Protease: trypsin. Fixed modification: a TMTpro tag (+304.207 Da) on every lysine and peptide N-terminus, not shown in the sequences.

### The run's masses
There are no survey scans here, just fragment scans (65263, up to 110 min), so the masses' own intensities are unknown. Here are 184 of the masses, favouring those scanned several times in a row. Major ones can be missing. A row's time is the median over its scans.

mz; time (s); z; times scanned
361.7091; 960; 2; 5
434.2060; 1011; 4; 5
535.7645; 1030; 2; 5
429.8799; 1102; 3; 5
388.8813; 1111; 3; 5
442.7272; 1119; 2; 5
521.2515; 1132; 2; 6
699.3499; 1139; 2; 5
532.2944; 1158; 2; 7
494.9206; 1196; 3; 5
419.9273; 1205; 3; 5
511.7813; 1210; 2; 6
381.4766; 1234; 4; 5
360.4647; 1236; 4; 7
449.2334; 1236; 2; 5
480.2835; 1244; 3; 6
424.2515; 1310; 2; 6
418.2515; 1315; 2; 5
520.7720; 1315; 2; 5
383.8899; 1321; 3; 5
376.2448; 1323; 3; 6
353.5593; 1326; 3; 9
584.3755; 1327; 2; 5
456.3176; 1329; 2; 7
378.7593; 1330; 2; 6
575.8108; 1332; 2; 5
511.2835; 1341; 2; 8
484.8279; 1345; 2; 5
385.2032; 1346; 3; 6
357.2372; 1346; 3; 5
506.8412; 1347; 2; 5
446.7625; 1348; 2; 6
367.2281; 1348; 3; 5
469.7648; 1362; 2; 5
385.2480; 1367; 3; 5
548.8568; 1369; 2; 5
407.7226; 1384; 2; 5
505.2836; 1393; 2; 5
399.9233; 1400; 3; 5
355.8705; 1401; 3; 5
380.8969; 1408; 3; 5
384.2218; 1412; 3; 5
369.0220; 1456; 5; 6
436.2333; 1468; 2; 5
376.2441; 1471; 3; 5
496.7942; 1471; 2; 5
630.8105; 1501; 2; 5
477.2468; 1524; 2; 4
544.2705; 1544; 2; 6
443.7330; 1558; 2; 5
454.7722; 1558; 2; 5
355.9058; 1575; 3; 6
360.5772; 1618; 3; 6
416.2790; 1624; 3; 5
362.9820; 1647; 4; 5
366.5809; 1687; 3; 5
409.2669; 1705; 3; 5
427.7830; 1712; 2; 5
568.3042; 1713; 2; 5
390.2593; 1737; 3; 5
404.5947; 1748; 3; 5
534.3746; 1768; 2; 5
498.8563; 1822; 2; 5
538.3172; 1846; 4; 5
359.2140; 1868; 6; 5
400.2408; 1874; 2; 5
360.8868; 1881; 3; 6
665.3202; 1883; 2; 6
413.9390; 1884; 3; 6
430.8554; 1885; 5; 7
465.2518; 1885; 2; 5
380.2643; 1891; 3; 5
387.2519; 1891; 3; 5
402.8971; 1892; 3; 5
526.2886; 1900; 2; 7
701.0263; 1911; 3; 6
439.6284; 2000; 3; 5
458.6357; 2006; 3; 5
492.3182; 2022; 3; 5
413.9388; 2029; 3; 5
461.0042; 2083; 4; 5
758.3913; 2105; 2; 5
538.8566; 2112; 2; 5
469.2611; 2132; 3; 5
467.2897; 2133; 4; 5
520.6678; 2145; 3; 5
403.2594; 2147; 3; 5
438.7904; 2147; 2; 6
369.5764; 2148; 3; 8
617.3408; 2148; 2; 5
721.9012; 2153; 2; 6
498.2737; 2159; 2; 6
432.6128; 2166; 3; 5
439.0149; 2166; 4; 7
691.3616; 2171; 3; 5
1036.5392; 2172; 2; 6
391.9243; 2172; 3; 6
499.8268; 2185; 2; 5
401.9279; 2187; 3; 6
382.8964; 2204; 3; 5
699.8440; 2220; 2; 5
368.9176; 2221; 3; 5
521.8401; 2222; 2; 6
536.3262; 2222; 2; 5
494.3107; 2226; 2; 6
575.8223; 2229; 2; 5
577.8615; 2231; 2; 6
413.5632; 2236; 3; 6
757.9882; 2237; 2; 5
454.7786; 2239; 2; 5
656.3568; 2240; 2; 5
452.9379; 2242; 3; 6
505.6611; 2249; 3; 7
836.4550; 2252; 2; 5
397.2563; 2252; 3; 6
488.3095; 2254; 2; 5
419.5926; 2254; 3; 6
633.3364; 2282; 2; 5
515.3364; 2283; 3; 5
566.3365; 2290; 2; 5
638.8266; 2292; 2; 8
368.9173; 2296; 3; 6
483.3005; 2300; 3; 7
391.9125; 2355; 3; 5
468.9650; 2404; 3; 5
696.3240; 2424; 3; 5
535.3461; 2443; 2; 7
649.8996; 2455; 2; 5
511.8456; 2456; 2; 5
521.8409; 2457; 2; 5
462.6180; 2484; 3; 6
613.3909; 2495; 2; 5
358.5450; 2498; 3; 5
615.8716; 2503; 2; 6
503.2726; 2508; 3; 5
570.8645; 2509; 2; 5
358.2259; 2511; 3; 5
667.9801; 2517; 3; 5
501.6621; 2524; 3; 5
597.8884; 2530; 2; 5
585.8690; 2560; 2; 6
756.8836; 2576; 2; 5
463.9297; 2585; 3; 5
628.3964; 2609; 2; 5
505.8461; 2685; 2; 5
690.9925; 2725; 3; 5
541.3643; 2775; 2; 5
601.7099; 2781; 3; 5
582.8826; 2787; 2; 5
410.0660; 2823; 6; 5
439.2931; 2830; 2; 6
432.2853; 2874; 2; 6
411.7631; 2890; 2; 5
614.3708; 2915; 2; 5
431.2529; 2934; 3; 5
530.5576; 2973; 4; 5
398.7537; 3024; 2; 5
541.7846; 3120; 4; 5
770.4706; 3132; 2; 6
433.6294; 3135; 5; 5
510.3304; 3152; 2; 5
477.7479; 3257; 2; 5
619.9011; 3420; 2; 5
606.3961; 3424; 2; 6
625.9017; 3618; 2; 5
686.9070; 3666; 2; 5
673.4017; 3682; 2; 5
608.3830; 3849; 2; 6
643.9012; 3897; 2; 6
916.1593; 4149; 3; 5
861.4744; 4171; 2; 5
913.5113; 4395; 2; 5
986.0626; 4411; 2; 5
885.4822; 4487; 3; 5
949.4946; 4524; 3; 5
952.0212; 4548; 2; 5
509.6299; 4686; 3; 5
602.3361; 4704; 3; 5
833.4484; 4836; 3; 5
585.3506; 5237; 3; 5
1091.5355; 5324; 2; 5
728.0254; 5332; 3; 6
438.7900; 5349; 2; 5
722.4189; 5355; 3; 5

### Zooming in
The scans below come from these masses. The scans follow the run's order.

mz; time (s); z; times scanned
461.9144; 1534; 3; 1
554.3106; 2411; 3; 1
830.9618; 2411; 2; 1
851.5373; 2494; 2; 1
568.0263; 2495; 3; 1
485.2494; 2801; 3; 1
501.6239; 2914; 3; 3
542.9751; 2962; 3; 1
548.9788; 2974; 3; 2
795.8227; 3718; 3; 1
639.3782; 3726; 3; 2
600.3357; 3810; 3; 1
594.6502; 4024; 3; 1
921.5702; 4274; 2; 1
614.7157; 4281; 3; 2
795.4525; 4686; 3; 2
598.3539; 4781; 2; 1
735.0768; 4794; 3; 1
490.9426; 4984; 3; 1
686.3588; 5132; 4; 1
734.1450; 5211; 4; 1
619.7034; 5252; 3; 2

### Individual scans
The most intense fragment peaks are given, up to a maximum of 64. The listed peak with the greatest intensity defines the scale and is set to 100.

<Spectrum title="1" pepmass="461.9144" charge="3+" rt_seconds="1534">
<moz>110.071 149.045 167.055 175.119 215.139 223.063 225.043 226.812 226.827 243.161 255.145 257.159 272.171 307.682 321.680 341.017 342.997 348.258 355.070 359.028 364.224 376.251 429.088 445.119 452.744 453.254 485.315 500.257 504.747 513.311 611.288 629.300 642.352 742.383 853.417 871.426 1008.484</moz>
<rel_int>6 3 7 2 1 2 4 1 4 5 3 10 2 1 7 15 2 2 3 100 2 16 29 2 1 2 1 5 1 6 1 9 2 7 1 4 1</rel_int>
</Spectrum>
Match: AHQ[Deamidated]IENNPR (secure)
Assigned peaks: immonium H 110.071, y1+ 175.119, y2-NH3+ 255.145, b2++ 257.159, y2+ 272.171, b3++ 321.680, a1+ 348.258, b1+ 376.251, a2+ 485.315, y4+ 500.257, y8++ 504.747, b2+ 513.311, y5-H2O+ 611.288, y5+ 629.300, b3+ 642.352, y6+ 742.383, y7-H2O+ 853.417, y7+ 871.426, y8+ 1008.484

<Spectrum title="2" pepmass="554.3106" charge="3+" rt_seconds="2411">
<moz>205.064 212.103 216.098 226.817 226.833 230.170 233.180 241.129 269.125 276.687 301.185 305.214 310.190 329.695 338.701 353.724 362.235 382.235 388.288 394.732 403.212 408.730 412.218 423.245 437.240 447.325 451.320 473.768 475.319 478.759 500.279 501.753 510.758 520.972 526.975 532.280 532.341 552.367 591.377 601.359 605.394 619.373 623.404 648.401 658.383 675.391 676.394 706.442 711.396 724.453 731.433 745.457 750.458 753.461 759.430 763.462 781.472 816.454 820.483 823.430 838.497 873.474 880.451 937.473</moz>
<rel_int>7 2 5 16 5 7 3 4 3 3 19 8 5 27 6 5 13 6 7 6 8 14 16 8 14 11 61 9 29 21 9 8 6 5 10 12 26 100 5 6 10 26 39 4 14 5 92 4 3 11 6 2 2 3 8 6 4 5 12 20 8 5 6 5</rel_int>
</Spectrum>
Match: GIGSGM[Oxidation]GGTATK (secure)
Assigned peaks: internal GM[Oxidation] 205.064, internal GGT 216.098, y2++ 276.687, whole tag 305.214, y4-H2O++ 353.724, b1+ 362.235, y5-H2O++ 382.235, a2+ 447.325, y1+ 451.320, b2+ 475.319, b3+ 532.341, y2+ 552.367, a4+ 591.377, b4-H2O+ 601.359, y3-H2O+ 605.394, b4+ 619.373, y3+ 623.404, a5+ 648.401, b5-H2O+ 658.383, b5+ 676.394, y4-H2O+ 706.442, y4+ 724.453, b6-CH4SO+ 759.430, y5-H2O+ 763.462, y5+ 781.472, b7-CH4SO+ 816.454, y6-H2O+ 820.483, b6+ 823.430, y6+ 838.497, b8-CH4SO+ 873.474, b7+ 880.451, b8+ 937.473

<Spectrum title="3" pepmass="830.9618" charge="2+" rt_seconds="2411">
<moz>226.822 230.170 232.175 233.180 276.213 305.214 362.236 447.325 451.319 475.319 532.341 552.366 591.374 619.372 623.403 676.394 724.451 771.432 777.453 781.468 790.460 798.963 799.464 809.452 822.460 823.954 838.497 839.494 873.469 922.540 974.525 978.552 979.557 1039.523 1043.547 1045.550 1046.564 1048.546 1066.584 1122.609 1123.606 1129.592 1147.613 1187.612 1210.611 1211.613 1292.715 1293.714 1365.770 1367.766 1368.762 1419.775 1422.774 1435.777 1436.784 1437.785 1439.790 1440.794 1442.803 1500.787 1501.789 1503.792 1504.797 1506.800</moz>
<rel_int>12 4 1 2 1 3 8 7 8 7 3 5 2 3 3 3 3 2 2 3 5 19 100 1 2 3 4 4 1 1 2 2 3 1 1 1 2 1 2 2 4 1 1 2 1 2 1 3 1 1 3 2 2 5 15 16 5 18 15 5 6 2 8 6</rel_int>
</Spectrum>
Same neutral mass as scan 2, at another charge and at about the same time. Shared peaks include scan 2's b4+, b5+, y1+, y2+, y3+, y4+, y5+ and y6+.
Match: GIGSGM[Oxidation]GGTATK (secure)
Assigned peaks: whole tag 305.214, b1+ 362.236, a2+ 447.325, y1+ 451.319, b2+ 475.319, b3+ 532.341, y2+ 552.366, a4+ 591.374, b4+ 619.372, y3+ 623.403, b5+ 676.394, y4+ 724.451, y5+ 781.468, parent-CH4SO++ 798.963, y6+ 838.497, y6+ M+1 839.494, b8-CH4SO+ 873.469, b9-CH4SO+ 974.525, y8-CH4SO+ 978.552, y10-CH4SO+ 1122.609, y9+ 1129.592, b11+ 1210.611, b11+ M+1 1211.613

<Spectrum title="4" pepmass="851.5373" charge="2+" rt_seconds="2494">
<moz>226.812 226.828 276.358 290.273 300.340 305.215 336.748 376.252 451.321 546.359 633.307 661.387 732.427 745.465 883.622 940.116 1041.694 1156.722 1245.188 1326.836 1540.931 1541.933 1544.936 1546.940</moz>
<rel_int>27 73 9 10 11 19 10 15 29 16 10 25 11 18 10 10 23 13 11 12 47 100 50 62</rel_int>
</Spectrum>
Match: AAVDASKK (secure)
Assigned peaks: whole tag 305.215, b1+ 376.252, y1+ 451.321, b3+ 546.359, b4+ 661.387, b5+ 732.427, y2+ 883.622, y4+ 1041.694, y5+ 1156.722, y7+ 1326.836

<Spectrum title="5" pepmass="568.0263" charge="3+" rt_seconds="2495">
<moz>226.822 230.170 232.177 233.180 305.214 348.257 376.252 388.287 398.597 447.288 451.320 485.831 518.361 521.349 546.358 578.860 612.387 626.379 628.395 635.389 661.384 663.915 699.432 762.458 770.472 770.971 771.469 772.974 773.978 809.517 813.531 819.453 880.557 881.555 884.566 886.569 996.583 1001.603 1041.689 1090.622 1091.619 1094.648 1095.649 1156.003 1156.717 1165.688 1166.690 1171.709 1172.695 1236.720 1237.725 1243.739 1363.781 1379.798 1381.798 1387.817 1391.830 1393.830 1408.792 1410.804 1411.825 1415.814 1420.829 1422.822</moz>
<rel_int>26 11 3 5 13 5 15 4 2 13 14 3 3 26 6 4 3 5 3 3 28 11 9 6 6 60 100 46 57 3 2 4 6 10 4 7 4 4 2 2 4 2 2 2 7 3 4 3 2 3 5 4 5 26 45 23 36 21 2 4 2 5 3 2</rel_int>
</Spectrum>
Same neutral mass as scan 4, in a different charge state and at about the same time. Shared peaks include scan 4's b1+, b3+, b4+, y1+, y4+ and y5+.
Match: AAVDASKK (secure)
Assigned peaks: whole tag 305.214, a1+ 348.257, b1+ 376.252, b2+ 447.288, y1+ 451.320, y3++ 485.831, a3+ 518.361, y4++ 521.349, b3+ 546.358, y5++ 578.860, b7++ 626.379, y6++ 628.395, b4+ 661.384, y7++ 663.915, b6+ 819.453, y4+ 1041.689, y5+ 1156.717

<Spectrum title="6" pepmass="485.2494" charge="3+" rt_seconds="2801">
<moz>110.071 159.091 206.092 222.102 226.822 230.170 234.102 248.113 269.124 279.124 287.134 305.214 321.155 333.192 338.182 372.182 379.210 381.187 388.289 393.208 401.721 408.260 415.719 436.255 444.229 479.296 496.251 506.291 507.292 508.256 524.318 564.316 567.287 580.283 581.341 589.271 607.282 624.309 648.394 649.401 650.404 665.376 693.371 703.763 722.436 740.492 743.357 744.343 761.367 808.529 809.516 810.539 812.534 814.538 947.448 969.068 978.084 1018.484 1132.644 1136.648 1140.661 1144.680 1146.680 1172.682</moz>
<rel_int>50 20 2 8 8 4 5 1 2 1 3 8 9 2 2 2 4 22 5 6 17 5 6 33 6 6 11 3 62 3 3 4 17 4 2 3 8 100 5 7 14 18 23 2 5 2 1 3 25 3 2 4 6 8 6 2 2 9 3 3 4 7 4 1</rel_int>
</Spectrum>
Match: MAWHGAGTYR (secure)
Assigned peaks: immonium H 110.071, immonium W 159.091, internal GAGT 287.134, whole tag 305.214, y2-NH3+ 321.155, y2+ 338.182, y7-H2O++ 372.182, y7++ 381.187, a1+ 408.260, b4++ 415.719, b1+ 436.255, b5++ 444.229, a2+ 479.296, y4+ 496.251, b2+ 507.292, b7++ 508.256, y5+ 567.287, y6-NH3+ 607.282, y6+ 624.309, a3+ 665.376, b3+ 693.371, y7-H2O+ 743.357, y7-NH3+ 744.343, y7+ 761.367, y8+ 947.448, y9+ 1018.484

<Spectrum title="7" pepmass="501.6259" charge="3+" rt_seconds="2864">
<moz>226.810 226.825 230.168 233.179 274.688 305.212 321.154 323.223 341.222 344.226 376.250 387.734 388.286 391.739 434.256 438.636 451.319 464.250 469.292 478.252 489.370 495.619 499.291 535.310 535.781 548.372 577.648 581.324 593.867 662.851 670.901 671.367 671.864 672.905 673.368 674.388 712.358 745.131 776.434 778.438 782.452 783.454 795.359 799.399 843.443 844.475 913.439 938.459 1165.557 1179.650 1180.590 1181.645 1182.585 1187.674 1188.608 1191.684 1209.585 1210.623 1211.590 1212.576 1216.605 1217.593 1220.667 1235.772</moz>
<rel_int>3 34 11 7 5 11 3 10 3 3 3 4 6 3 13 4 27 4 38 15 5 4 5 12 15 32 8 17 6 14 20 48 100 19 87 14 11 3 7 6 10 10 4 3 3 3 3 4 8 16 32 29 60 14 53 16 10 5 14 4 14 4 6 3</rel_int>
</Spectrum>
Match: EFMSRPK (secure)
Assigned peaks: y2++ 274.688, whole tag 305.212, y3-NH3++ 344.226, b1+ 434.256, y1+ 451.319, b5++ 478.252, parent-H2O+++ 495.619, y6++ 535.310, y2+ 548.372, b2+ 581.324, b3+ 712.358, b4+ 799.399

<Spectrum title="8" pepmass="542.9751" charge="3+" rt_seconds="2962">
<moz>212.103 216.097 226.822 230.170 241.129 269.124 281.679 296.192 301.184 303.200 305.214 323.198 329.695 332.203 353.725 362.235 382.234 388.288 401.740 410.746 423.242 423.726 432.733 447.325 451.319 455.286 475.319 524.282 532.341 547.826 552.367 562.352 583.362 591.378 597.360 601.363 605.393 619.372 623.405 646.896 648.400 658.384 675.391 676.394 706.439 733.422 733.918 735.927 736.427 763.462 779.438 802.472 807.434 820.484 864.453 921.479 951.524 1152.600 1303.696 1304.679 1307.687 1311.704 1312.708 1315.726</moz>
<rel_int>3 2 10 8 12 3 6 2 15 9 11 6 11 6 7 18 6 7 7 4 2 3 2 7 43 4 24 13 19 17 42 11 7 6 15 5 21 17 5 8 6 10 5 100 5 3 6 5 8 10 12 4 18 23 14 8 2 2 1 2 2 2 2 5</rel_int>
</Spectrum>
Relative to scan 3, the neutral mass is about 34.01 Da lighter. Recurring here: scan 3's b1+, b2+, b3+, b4+, b5+, y1+, y2+ and y3+.
Match: GIGSGMGGT[Dehydrated]ATK (probable)
Assigned peaks: internal GT[Dehydrated]A 212.103, internal GGT[Dehydrated]A 269.124, y3-H2O++ 303.200, whole tag 305.214, y4++ 353.725, b1+ 362.235, y5++ 382.234, y6-H2O++ 401.740, y6++ 410.746, a2+ 447.325, y1+ 451.319, b2+ 475.319, b3+ 532.341, y2+ 552.367, a4+ 591.378, b4-H2O+ 601.363, y3-H2O+ 605.393, b4+ 619.372, y3+ 623.405, a5+ 648.400, b5-H2O+ 658.384, b5+ 676.394, y4+ 706.439, y5+ 763.462, a6+ 779.438, y6-H2O+ 802.472, b6+ 807.434, y6+ 820.484, b7+ 864.453, b8+ 921.479, y7+ 951.524, y10+ 1152.600

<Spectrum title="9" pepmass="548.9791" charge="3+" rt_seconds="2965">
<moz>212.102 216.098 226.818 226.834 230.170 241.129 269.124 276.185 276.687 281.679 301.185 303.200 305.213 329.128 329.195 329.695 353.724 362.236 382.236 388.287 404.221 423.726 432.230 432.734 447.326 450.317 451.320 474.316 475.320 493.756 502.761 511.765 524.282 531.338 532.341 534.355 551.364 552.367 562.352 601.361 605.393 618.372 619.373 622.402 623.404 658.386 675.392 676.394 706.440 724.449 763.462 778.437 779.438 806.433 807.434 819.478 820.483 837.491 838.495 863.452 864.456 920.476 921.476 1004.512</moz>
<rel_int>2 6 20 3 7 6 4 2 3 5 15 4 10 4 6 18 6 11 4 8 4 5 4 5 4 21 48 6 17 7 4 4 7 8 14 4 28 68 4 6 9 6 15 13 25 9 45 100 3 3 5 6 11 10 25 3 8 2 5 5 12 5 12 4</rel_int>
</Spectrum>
Relative to scan 3, this peptide measures about 15.99 Da lighter. Recurring here: scan 3's b3+, b4+, b5+, y1+, y2+, y3+, y4+ and y6+.
Match: GIGSGMGGTATK (secure)
Assigned peaks: internal GGT 216.098, y2++ 276.687, y3-H2O++ 303.200, whole tag 305.213, y4-H2O++ 353.724, b1+ 362.236, y5-H2O++ 382.236, a2+ 447.326, y1+ 451.320, b2+ 475.320, b3+ 532.341, y2-H2O+ 534.355, y2+ 552.367, b4-H2O+ 601.361, y3-H2O+ 605.393, b4+ 619.373, y3+ 623.404, b5-H2O+ 658.386, b5+ 676.394, y4-H2O+ 706.440, y4+ 724.449, y5-H2O+ 763.462, a6+ 779.438, b6+ 807.434, y6-H2O+ 820.483, y6+ 838.495, b7+ 864.456, b8+ 921.476, b9-H2O+ 1004.512

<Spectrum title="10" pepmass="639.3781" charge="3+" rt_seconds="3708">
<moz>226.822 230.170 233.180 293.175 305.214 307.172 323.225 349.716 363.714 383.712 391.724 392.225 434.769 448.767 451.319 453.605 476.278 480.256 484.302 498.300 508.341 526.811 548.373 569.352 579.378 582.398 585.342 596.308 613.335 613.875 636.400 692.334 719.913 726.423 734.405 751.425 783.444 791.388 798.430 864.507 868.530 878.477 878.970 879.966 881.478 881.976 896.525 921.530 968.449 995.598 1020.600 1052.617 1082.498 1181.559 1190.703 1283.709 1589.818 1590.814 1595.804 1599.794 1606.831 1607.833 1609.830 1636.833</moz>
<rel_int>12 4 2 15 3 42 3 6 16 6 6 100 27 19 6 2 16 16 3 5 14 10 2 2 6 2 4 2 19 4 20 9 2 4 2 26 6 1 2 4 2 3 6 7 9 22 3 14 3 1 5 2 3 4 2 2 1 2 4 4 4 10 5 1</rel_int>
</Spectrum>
Match: GNHLGIVGLN[Deamidated]GAGK (secure)
Assigned peaks: whole tag 305.214, b3++ 307.172, b4++ 363.714, b5-NH3++ 383.712, b5++ 392.225, b6++ 448.767, y1+ 451.319, b2+ 476.278, b7++ 498.300, y2+ 508.341, b8++ 526.811, y3+ 579.378, a3+ 585.342, b3-NH3+ 596.308, b3+ 613.335, y4+ 636.400, b4+ 726.423, y5-NH3+ 734.405, y5+ 751.425, b5+ 783.444, y6+ 864.507, a6+ 868.530, b6+ 896.525, y7+ 921.530, b7+ 995.598, y8+ 1020.600, b8+ 1052.617, y10+ 1190.703

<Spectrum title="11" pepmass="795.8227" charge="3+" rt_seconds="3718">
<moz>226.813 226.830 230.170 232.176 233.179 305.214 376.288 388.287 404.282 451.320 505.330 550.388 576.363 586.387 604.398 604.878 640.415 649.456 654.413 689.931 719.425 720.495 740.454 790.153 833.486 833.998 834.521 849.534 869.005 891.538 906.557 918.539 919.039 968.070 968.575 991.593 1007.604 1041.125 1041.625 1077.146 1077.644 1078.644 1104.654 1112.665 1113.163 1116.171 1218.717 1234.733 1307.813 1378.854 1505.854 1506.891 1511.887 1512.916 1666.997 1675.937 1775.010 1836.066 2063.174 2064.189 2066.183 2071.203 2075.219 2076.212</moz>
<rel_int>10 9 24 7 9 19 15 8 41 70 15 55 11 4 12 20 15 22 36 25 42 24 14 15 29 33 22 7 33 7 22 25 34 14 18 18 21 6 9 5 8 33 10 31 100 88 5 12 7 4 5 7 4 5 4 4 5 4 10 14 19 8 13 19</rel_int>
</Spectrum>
Match: VTVDKGVATGEAVVK (secure)
Assigned peaks: whole tag 305.214, a1+ 376.288, b1+ 404.282, y1+ 451.320, b2+ 505.330, y2+ 550.388, b5++ 576.363, b3-H2O+ 586.387, b3+ 604.398, b6++ 604.878, y3+ 649.456, b7++ 654.413, b8++ 689.931, b4+ 719.425, y4+ 720.495, b9++ 740.454, parent-NH3+++ 790.153, b11++ 833.486, y5+ 849.534, b12++ 869.005, y12++ 891.538, y6+ 906.557, b13++ 918.539, b13++ M+1 919.039, b14++ 968.070, b14++ M+1 968.575, y14++ 991.593, y7+ 1007.604, y8+ 1078.644, y10+ 1234.733, b7+ 1307.813, b8+ 1378.854, b13+ 1836.066

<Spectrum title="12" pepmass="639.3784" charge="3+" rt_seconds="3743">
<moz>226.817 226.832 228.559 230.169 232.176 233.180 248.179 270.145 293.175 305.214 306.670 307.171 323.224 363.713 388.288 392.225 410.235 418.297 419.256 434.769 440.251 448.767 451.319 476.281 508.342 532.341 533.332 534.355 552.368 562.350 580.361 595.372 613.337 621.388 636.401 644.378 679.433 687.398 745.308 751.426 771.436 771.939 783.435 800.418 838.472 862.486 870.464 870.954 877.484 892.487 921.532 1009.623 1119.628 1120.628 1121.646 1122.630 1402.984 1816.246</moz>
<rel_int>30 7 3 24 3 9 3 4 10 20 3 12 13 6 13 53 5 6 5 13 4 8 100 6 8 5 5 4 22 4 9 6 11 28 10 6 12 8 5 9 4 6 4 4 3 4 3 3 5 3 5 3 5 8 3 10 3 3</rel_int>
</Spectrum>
Same precursor as scan 10. Recurring here: scan 10's b5+, b5++, b6++, y1+, y2+, y4+, y5+ and y7+.
Match: GNHLGIVGLN[Deamidated]GAGK (probable)
Assigned peaks: whole tag 305.214, b3++ 307.171, b4++ 363.713, b5++ 392.225, b6-NH3++ 440.251, b6++ 448.767, y1+ 451.319, b2+ 476.281, y2+ 508.342, y3-NH3+ 562.350, b3+ 613.337, y4+ 636.401, y5+ 751.426, b5+ 783.435, y7+ 921.532

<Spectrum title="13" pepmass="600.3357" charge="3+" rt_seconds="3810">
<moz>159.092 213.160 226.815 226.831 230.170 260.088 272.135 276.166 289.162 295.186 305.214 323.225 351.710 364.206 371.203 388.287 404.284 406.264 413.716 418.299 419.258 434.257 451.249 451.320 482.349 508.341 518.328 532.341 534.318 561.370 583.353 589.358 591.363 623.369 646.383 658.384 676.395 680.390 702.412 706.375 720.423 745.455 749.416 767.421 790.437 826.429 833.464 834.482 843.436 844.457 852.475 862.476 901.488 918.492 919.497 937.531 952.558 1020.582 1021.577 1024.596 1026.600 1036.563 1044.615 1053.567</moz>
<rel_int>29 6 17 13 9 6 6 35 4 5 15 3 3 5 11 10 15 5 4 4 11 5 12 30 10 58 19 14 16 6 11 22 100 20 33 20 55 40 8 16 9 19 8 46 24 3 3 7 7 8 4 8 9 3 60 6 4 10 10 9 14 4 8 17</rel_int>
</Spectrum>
Match: VNASWGISGDGK (secure)
Assigned peaks: immonium W 159.092, internal SGD 260.088, whole tag 305.214, b1+ 404.284, y1+ 451.320, y2+ 508.341, b2+ 518.328, a3+ 561.370, b3+ 589.358, y3+ 623.369, b4-H2O+ 658.384, b4+ 676.395, y4+ 680.390, y5-H2O+ 749.416, y5+ 767.421, a5+ 834.482, b5-H2O+ 844.457, b5+ 862.476, b6-H2O+ 901.488, b6+ 919.497, y7+ 937.531

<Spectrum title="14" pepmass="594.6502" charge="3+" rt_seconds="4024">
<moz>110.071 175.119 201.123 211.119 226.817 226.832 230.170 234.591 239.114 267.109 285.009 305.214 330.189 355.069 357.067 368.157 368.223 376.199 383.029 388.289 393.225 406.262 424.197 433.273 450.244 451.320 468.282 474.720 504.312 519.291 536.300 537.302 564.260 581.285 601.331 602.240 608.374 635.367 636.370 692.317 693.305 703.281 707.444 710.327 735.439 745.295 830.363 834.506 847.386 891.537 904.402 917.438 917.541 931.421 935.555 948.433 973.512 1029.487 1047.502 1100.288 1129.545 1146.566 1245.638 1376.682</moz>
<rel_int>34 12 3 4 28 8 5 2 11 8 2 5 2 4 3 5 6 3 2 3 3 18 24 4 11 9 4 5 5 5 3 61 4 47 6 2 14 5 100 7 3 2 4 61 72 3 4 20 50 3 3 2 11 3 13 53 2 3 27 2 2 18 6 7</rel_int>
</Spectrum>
Match: TMVVVTHEMGFAR (secure)
Assigned peaks: immonium H 110.071, y1+ 175.119, internal VT 201.123, internal TH-CO 211.119, internal TH 239.114, internal HE 267.109, whole tag 305.214, internal THE 368.157, y3-NH3+ 376.199, y3+ 393.225, b1+ 406.262, y7++ 424.197, y4+ 450.244, y8++ 474.720, b2-H2O+ 519.291, b2+ 537.302, y5-NH3+ 564.260, y5+ 581.285, b8++ 601.331, a3+ 608.374, b3+ 636.370, y6-H2O+ 692.317, y6-NH3+ 693.305, a4+ 707.444, y6+ 710.327, b4+ 735.439, y7-NH3+ 830.363, b5+ 834.506, y7+ 847.386, b6-H2O+ 917.541, b6+ 935.555, y8+ 948.433, y9-H2O+ 1029.487, y9+ 1047.502, y10-NH3+ 1129.545, y10+ 1146.566, y11+ 1245.638, y12+ 1376.682

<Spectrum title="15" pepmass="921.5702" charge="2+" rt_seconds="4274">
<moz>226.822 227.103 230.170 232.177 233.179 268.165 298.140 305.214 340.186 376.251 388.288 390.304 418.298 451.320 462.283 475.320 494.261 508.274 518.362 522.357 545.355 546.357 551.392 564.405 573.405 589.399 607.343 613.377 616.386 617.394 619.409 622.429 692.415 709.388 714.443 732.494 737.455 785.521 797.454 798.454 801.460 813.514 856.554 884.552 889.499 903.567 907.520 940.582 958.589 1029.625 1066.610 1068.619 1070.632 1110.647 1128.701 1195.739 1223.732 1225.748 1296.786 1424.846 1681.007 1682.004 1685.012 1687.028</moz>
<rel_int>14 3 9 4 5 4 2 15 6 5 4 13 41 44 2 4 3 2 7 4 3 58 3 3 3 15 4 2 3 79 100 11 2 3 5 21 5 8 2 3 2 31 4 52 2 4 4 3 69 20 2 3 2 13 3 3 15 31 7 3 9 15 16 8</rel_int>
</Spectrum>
Match: LQAPVAPELPAK (secure)
Assigned peaks: internal PE 227.103, internal APV 268.165, internal APE 298.140, whole tag 305.214, internal PEL 340.186, a1+ 390.304, b1+ 418.298, y1+ 451.320, internal PVAPE 494.261, internal PELPA 508.274, a2+ 518.362, y2+ 522.357, b2+ 546.357, a3+ 589.399, internal PVAPEL 607.343, y9++ 613.377, b3+ 617.394, y3+ 619.409, b4+ 714.443, y4+ 732.494, a5+ 785.521, b5+ 813.514, a6+ 856.554, b6+ 884.552, y6-H2O+ 940.582, y6+ 958.589, y7+ 1029.625, b8+ 1110.647, y8+ 1128.701, a9+ 1195.739, b9+ 1223.732, y9+ 1225.748, y10+ 1296.786, y11+ 1424.846

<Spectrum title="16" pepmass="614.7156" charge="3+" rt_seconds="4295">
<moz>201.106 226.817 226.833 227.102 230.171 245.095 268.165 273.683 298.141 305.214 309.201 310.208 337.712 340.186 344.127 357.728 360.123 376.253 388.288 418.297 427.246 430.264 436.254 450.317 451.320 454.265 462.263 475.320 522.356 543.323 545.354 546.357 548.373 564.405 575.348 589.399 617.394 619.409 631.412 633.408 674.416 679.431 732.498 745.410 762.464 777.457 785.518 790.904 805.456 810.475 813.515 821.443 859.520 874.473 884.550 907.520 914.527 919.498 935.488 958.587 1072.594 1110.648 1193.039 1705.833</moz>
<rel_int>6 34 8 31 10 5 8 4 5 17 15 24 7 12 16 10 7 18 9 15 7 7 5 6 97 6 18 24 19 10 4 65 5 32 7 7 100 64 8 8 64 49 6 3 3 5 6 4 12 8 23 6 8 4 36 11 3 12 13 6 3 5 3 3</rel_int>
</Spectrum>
Same neutral mass as scan 15, at another charge and at about the same time. The peaks in common include that scan's b5+, b6+, b8+, y1+, y2+, y3+, y4+ and y6+.
Match: LQAPVAPELPAK (secure)
Assigned peaks: internal PE 227.102, internal APV 268.165, internal APE 298.141, whole tag 305.214, y3++ 310.208, internal PEL 340.186, b1+ 418.297, y1+ 451.320, y2+ 522.356, b2+ 546.357, a3+ 589.399, b3+ 617.394, y3+ 619.409, y4+ 732.498, a5+ 785.518, b5+ 813.515, b6+ 884.550, y6+ 958.587, b8+ 1110.648
Another precursor seems to contribute: AVAAGM[Oxidation]NPMDLK/3 at m/z 614.67, with b2+ 475.320, y2+ 564.405, b5+ 674.416, y3+ 679.431, y4+ 810.475, y5+ 907.520, b7+ 935.488

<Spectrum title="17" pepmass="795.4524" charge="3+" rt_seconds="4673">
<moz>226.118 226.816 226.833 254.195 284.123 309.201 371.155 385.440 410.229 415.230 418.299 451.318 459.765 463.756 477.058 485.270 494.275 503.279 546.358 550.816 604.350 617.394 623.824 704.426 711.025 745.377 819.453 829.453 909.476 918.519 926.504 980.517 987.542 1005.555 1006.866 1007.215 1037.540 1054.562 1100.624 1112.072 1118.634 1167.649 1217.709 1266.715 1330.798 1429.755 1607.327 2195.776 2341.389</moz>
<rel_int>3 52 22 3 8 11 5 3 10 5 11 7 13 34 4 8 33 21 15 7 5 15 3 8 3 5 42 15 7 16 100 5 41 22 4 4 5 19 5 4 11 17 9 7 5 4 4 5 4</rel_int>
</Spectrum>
Match: IQASDVSLVLQPPQQTSIR (secure)
Assigned peaks: internal QP 226.118, y7++ 415.230, b1+ 418.299, y8++ 463.756, b2+ 546.358, b3+ 617.394, b4+ 704.426, b5+ 819.453, y7+ 829.453, y8-NH3+ 909.476, b6+ 918.519, y8+ 926.504, b7-H2O+ 987.542, b7+ 1005.555, y9-NH3+ 1037.540, y9+ 1054.562, b8-H2O+ 1100.624, b8+ 1118.634, y10+ 1167.649, b9+ 1217.709, y11+ 1266.715, b10+ 1330.798

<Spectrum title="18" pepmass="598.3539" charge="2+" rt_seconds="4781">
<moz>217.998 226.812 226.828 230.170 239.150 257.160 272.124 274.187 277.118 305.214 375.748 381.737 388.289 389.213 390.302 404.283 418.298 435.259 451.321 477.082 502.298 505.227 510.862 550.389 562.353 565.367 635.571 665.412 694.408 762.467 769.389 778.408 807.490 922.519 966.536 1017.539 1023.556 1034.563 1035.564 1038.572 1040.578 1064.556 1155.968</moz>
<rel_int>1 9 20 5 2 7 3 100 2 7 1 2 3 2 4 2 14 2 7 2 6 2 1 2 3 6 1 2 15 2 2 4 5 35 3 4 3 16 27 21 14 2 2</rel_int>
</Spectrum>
Match: LFELDVR (secure)
Assigned peaks: y2-NH3+ 257.160, y2+ 274.187, internal FE 277.118, whole tag 305.214, y3+ 389.213, a1+ 390.302, b1+ 418.298, y4+ 502.298, internal FELD 505.227, b2+ 565.367, b3+ 694.408, y6+ 778.408, b4+ 807.490, b5+ 922.519

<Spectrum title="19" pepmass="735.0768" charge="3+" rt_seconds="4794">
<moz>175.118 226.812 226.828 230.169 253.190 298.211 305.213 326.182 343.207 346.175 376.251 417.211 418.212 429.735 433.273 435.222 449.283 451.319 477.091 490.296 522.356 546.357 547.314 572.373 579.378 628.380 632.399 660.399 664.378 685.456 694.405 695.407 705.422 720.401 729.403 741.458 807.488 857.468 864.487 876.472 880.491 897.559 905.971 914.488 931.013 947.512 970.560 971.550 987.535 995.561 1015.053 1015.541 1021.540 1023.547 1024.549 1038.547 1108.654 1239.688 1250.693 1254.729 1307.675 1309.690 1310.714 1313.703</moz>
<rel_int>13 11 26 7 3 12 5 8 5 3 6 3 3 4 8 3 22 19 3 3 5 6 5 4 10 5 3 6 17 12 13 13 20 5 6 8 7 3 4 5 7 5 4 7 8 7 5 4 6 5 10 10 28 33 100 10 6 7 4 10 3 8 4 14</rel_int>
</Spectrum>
Match: ANGLSEAMLDRLALTPAR (secure)
Assigned peaks: y1+ 175.118, internal LAL 298.211, whole tag 305.213, y3-NH3+ 326.182, y3+ 343.207, b1+ 376.251, y8++ 449.283, b2+ 490.296, b3+ 547.314, y6+ 628.380, b4+ 660.399, y12++ 664.378, parent-NH3+++ 729.403, y7+ 741.458, y16++ 857.468, b6+ 876.472, b14++ 880.491, y8+ 897.559, y17-NH3++ 905.971, y17++ 914.488, b15++ 931.013, b7+ 947.512, y9-NH3+ 995.561, b17++ 1015.053, y10-NH3+ 1108.654, y11-NH3+ 1239.688, y12-NH3+ 1310.714

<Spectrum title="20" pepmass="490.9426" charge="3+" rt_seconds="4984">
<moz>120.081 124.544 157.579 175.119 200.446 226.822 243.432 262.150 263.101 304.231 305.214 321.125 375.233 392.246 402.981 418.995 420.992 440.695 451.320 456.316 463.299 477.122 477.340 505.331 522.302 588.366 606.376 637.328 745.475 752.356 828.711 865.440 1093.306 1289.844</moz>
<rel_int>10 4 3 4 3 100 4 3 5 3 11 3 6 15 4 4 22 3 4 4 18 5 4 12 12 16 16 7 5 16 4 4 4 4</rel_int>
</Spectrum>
Match: SLTLDDFLSR (secure)
Assigned peaks: immonium F 120.081, y1+ 175.119, y2+ 262.150, whole tag 305.214, y3+ 375.233, b1+ 392.246, b2+ 505.331, y4+ 522.302, b3-H2O+ 588.366, b3+ 606.376, y5+ 637.328, y6+ 752.356, y7+ 865.440

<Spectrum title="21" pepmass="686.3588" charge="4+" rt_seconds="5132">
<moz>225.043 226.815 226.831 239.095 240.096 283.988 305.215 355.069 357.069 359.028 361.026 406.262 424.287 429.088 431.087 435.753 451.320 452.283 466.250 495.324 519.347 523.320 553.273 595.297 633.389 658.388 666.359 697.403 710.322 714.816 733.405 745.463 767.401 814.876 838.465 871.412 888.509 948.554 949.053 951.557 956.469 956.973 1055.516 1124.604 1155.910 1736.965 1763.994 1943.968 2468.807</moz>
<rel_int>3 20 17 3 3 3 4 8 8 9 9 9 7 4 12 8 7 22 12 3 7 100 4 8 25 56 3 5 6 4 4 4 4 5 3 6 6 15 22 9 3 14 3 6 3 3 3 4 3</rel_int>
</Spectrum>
Match: TINPTGIISIGPWQDLDEPHGR and a sodium ion in place of a proton (+21.982 Da), position not fixed by the fragments (probable)
Assigned peaks: whole tag 305.215, b1+ 406.262, y4+ 466.250, b2+ 519.347, y5+ 595.297, b3+ 633.389, y6+ 710.322, y12++ 714.816, y14++ 814.876, y15++ 871.412, b6+ 888.509, y17++ 956.469, y19++ 1055.516

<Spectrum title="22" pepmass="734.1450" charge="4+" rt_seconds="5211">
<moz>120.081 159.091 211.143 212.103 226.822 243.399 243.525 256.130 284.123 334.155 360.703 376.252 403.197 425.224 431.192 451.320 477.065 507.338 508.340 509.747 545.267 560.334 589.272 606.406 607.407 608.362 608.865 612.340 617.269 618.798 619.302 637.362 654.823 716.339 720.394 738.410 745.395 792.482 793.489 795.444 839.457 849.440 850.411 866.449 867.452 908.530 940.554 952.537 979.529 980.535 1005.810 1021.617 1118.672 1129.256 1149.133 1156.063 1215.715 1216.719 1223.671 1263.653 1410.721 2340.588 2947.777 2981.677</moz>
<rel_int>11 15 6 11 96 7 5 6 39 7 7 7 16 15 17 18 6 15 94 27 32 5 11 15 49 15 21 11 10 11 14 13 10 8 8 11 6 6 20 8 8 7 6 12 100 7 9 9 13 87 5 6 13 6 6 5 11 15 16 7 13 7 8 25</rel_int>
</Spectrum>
Match: AHADGFDAFASPNLPPLLEAGIHIR (probable)
Assigned peaks: immonium F 120.081, b1+ 376.252, b7++ 509.747, b8++ 545.267, y11++ 608.362, y11++ M+1 608.865, b9++ 618.798, b9++ M+1 619.302, y7+ 795.444, y8+ 908.530, y9+ 1021.617, y10+ 1118.672, y11+ 1215.715, y11+ M+1 1216.719
Another precursor seems to contribute: AGGFTEIPGEFWVGK/3 at m/z 735.07, with y1+ 451.320, y2+ 508.340, y3+ 607.407, b4+ 637.362, b5+ 738.410, y4+ 793.489, b6+ 867.452, y5+ 940.554, b7+ 980.535, y8+ 1223.671, b10+ 1263.653, b11+ 1410.721

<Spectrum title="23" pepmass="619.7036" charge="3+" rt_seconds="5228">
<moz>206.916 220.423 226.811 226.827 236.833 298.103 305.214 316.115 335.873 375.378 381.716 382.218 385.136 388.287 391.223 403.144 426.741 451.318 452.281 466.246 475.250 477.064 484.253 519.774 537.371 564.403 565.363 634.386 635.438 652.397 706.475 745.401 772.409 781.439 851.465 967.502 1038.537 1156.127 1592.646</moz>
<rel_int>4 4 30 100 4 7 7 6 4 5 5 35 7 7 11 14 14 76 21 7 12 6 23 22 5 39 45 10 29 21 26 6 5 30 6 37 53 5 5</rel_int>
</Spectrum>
Match: FISEADALAALK (secure)
Assigned peaks: internal EAD-H2O 298.103, whole tag 305.214, internal EAD 316.115, internal SEAD 403.144, y1+ 451.318, b1+ 452.281, a2+ 537.371, y2+ 564.403, b2+ 565.363, b3-H2O+ 634.386, y3+ 635.438, b3+ 652.397, y4+ 706.475, b4+ 781.439, b6+ 967.502, b7+ 1038.537

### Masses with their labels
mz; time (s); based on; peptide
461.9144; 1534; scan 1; AHQ[Deamidated]IENNPR
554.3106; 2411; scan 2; GIGSGM[Oxidation]GGTATK
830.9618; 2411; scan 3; GIGSGM[Oxidation]GGTATK
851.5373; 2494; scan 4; AAVDASKK
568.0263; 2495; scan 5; AAVDASKK
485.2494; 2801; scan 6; MAWHGAGTYR
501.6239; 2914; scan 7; EFMSRPK
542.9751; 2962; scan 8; GIGSGMGGT[Dehydrated]ATK
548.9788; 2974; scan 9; GIGSGMGGTATK
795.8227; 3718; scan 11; VTVDKGVATGEAVVK
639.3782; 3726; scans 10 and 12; GNHLGIVGLN[Deamidated]GAGK
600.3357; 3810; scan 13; VNASWGISGDGK
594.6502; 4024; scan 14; TMVVVTHEMGFAR
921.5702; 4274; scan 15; LQAPVAPELPAK
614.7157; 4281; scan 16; LQAPVAPELPAK
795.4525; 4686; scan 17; IQASDVSLVLQPPQQTSIR
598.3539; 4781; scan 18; LFELDVR
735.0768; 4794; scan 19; ANGLSEAMLDRLALTPAR
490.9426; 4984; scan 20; SLTLDDFLSR
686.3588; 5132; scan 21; TINPTGIISIGPWQDLDEPHGR with a sodium ion in place of a proton (+21.982 Da); the site is not settled
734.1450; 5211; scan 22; AHADGFDAFASPNLPPLLEAGIHIR
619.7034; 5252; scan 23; FISEADALAALK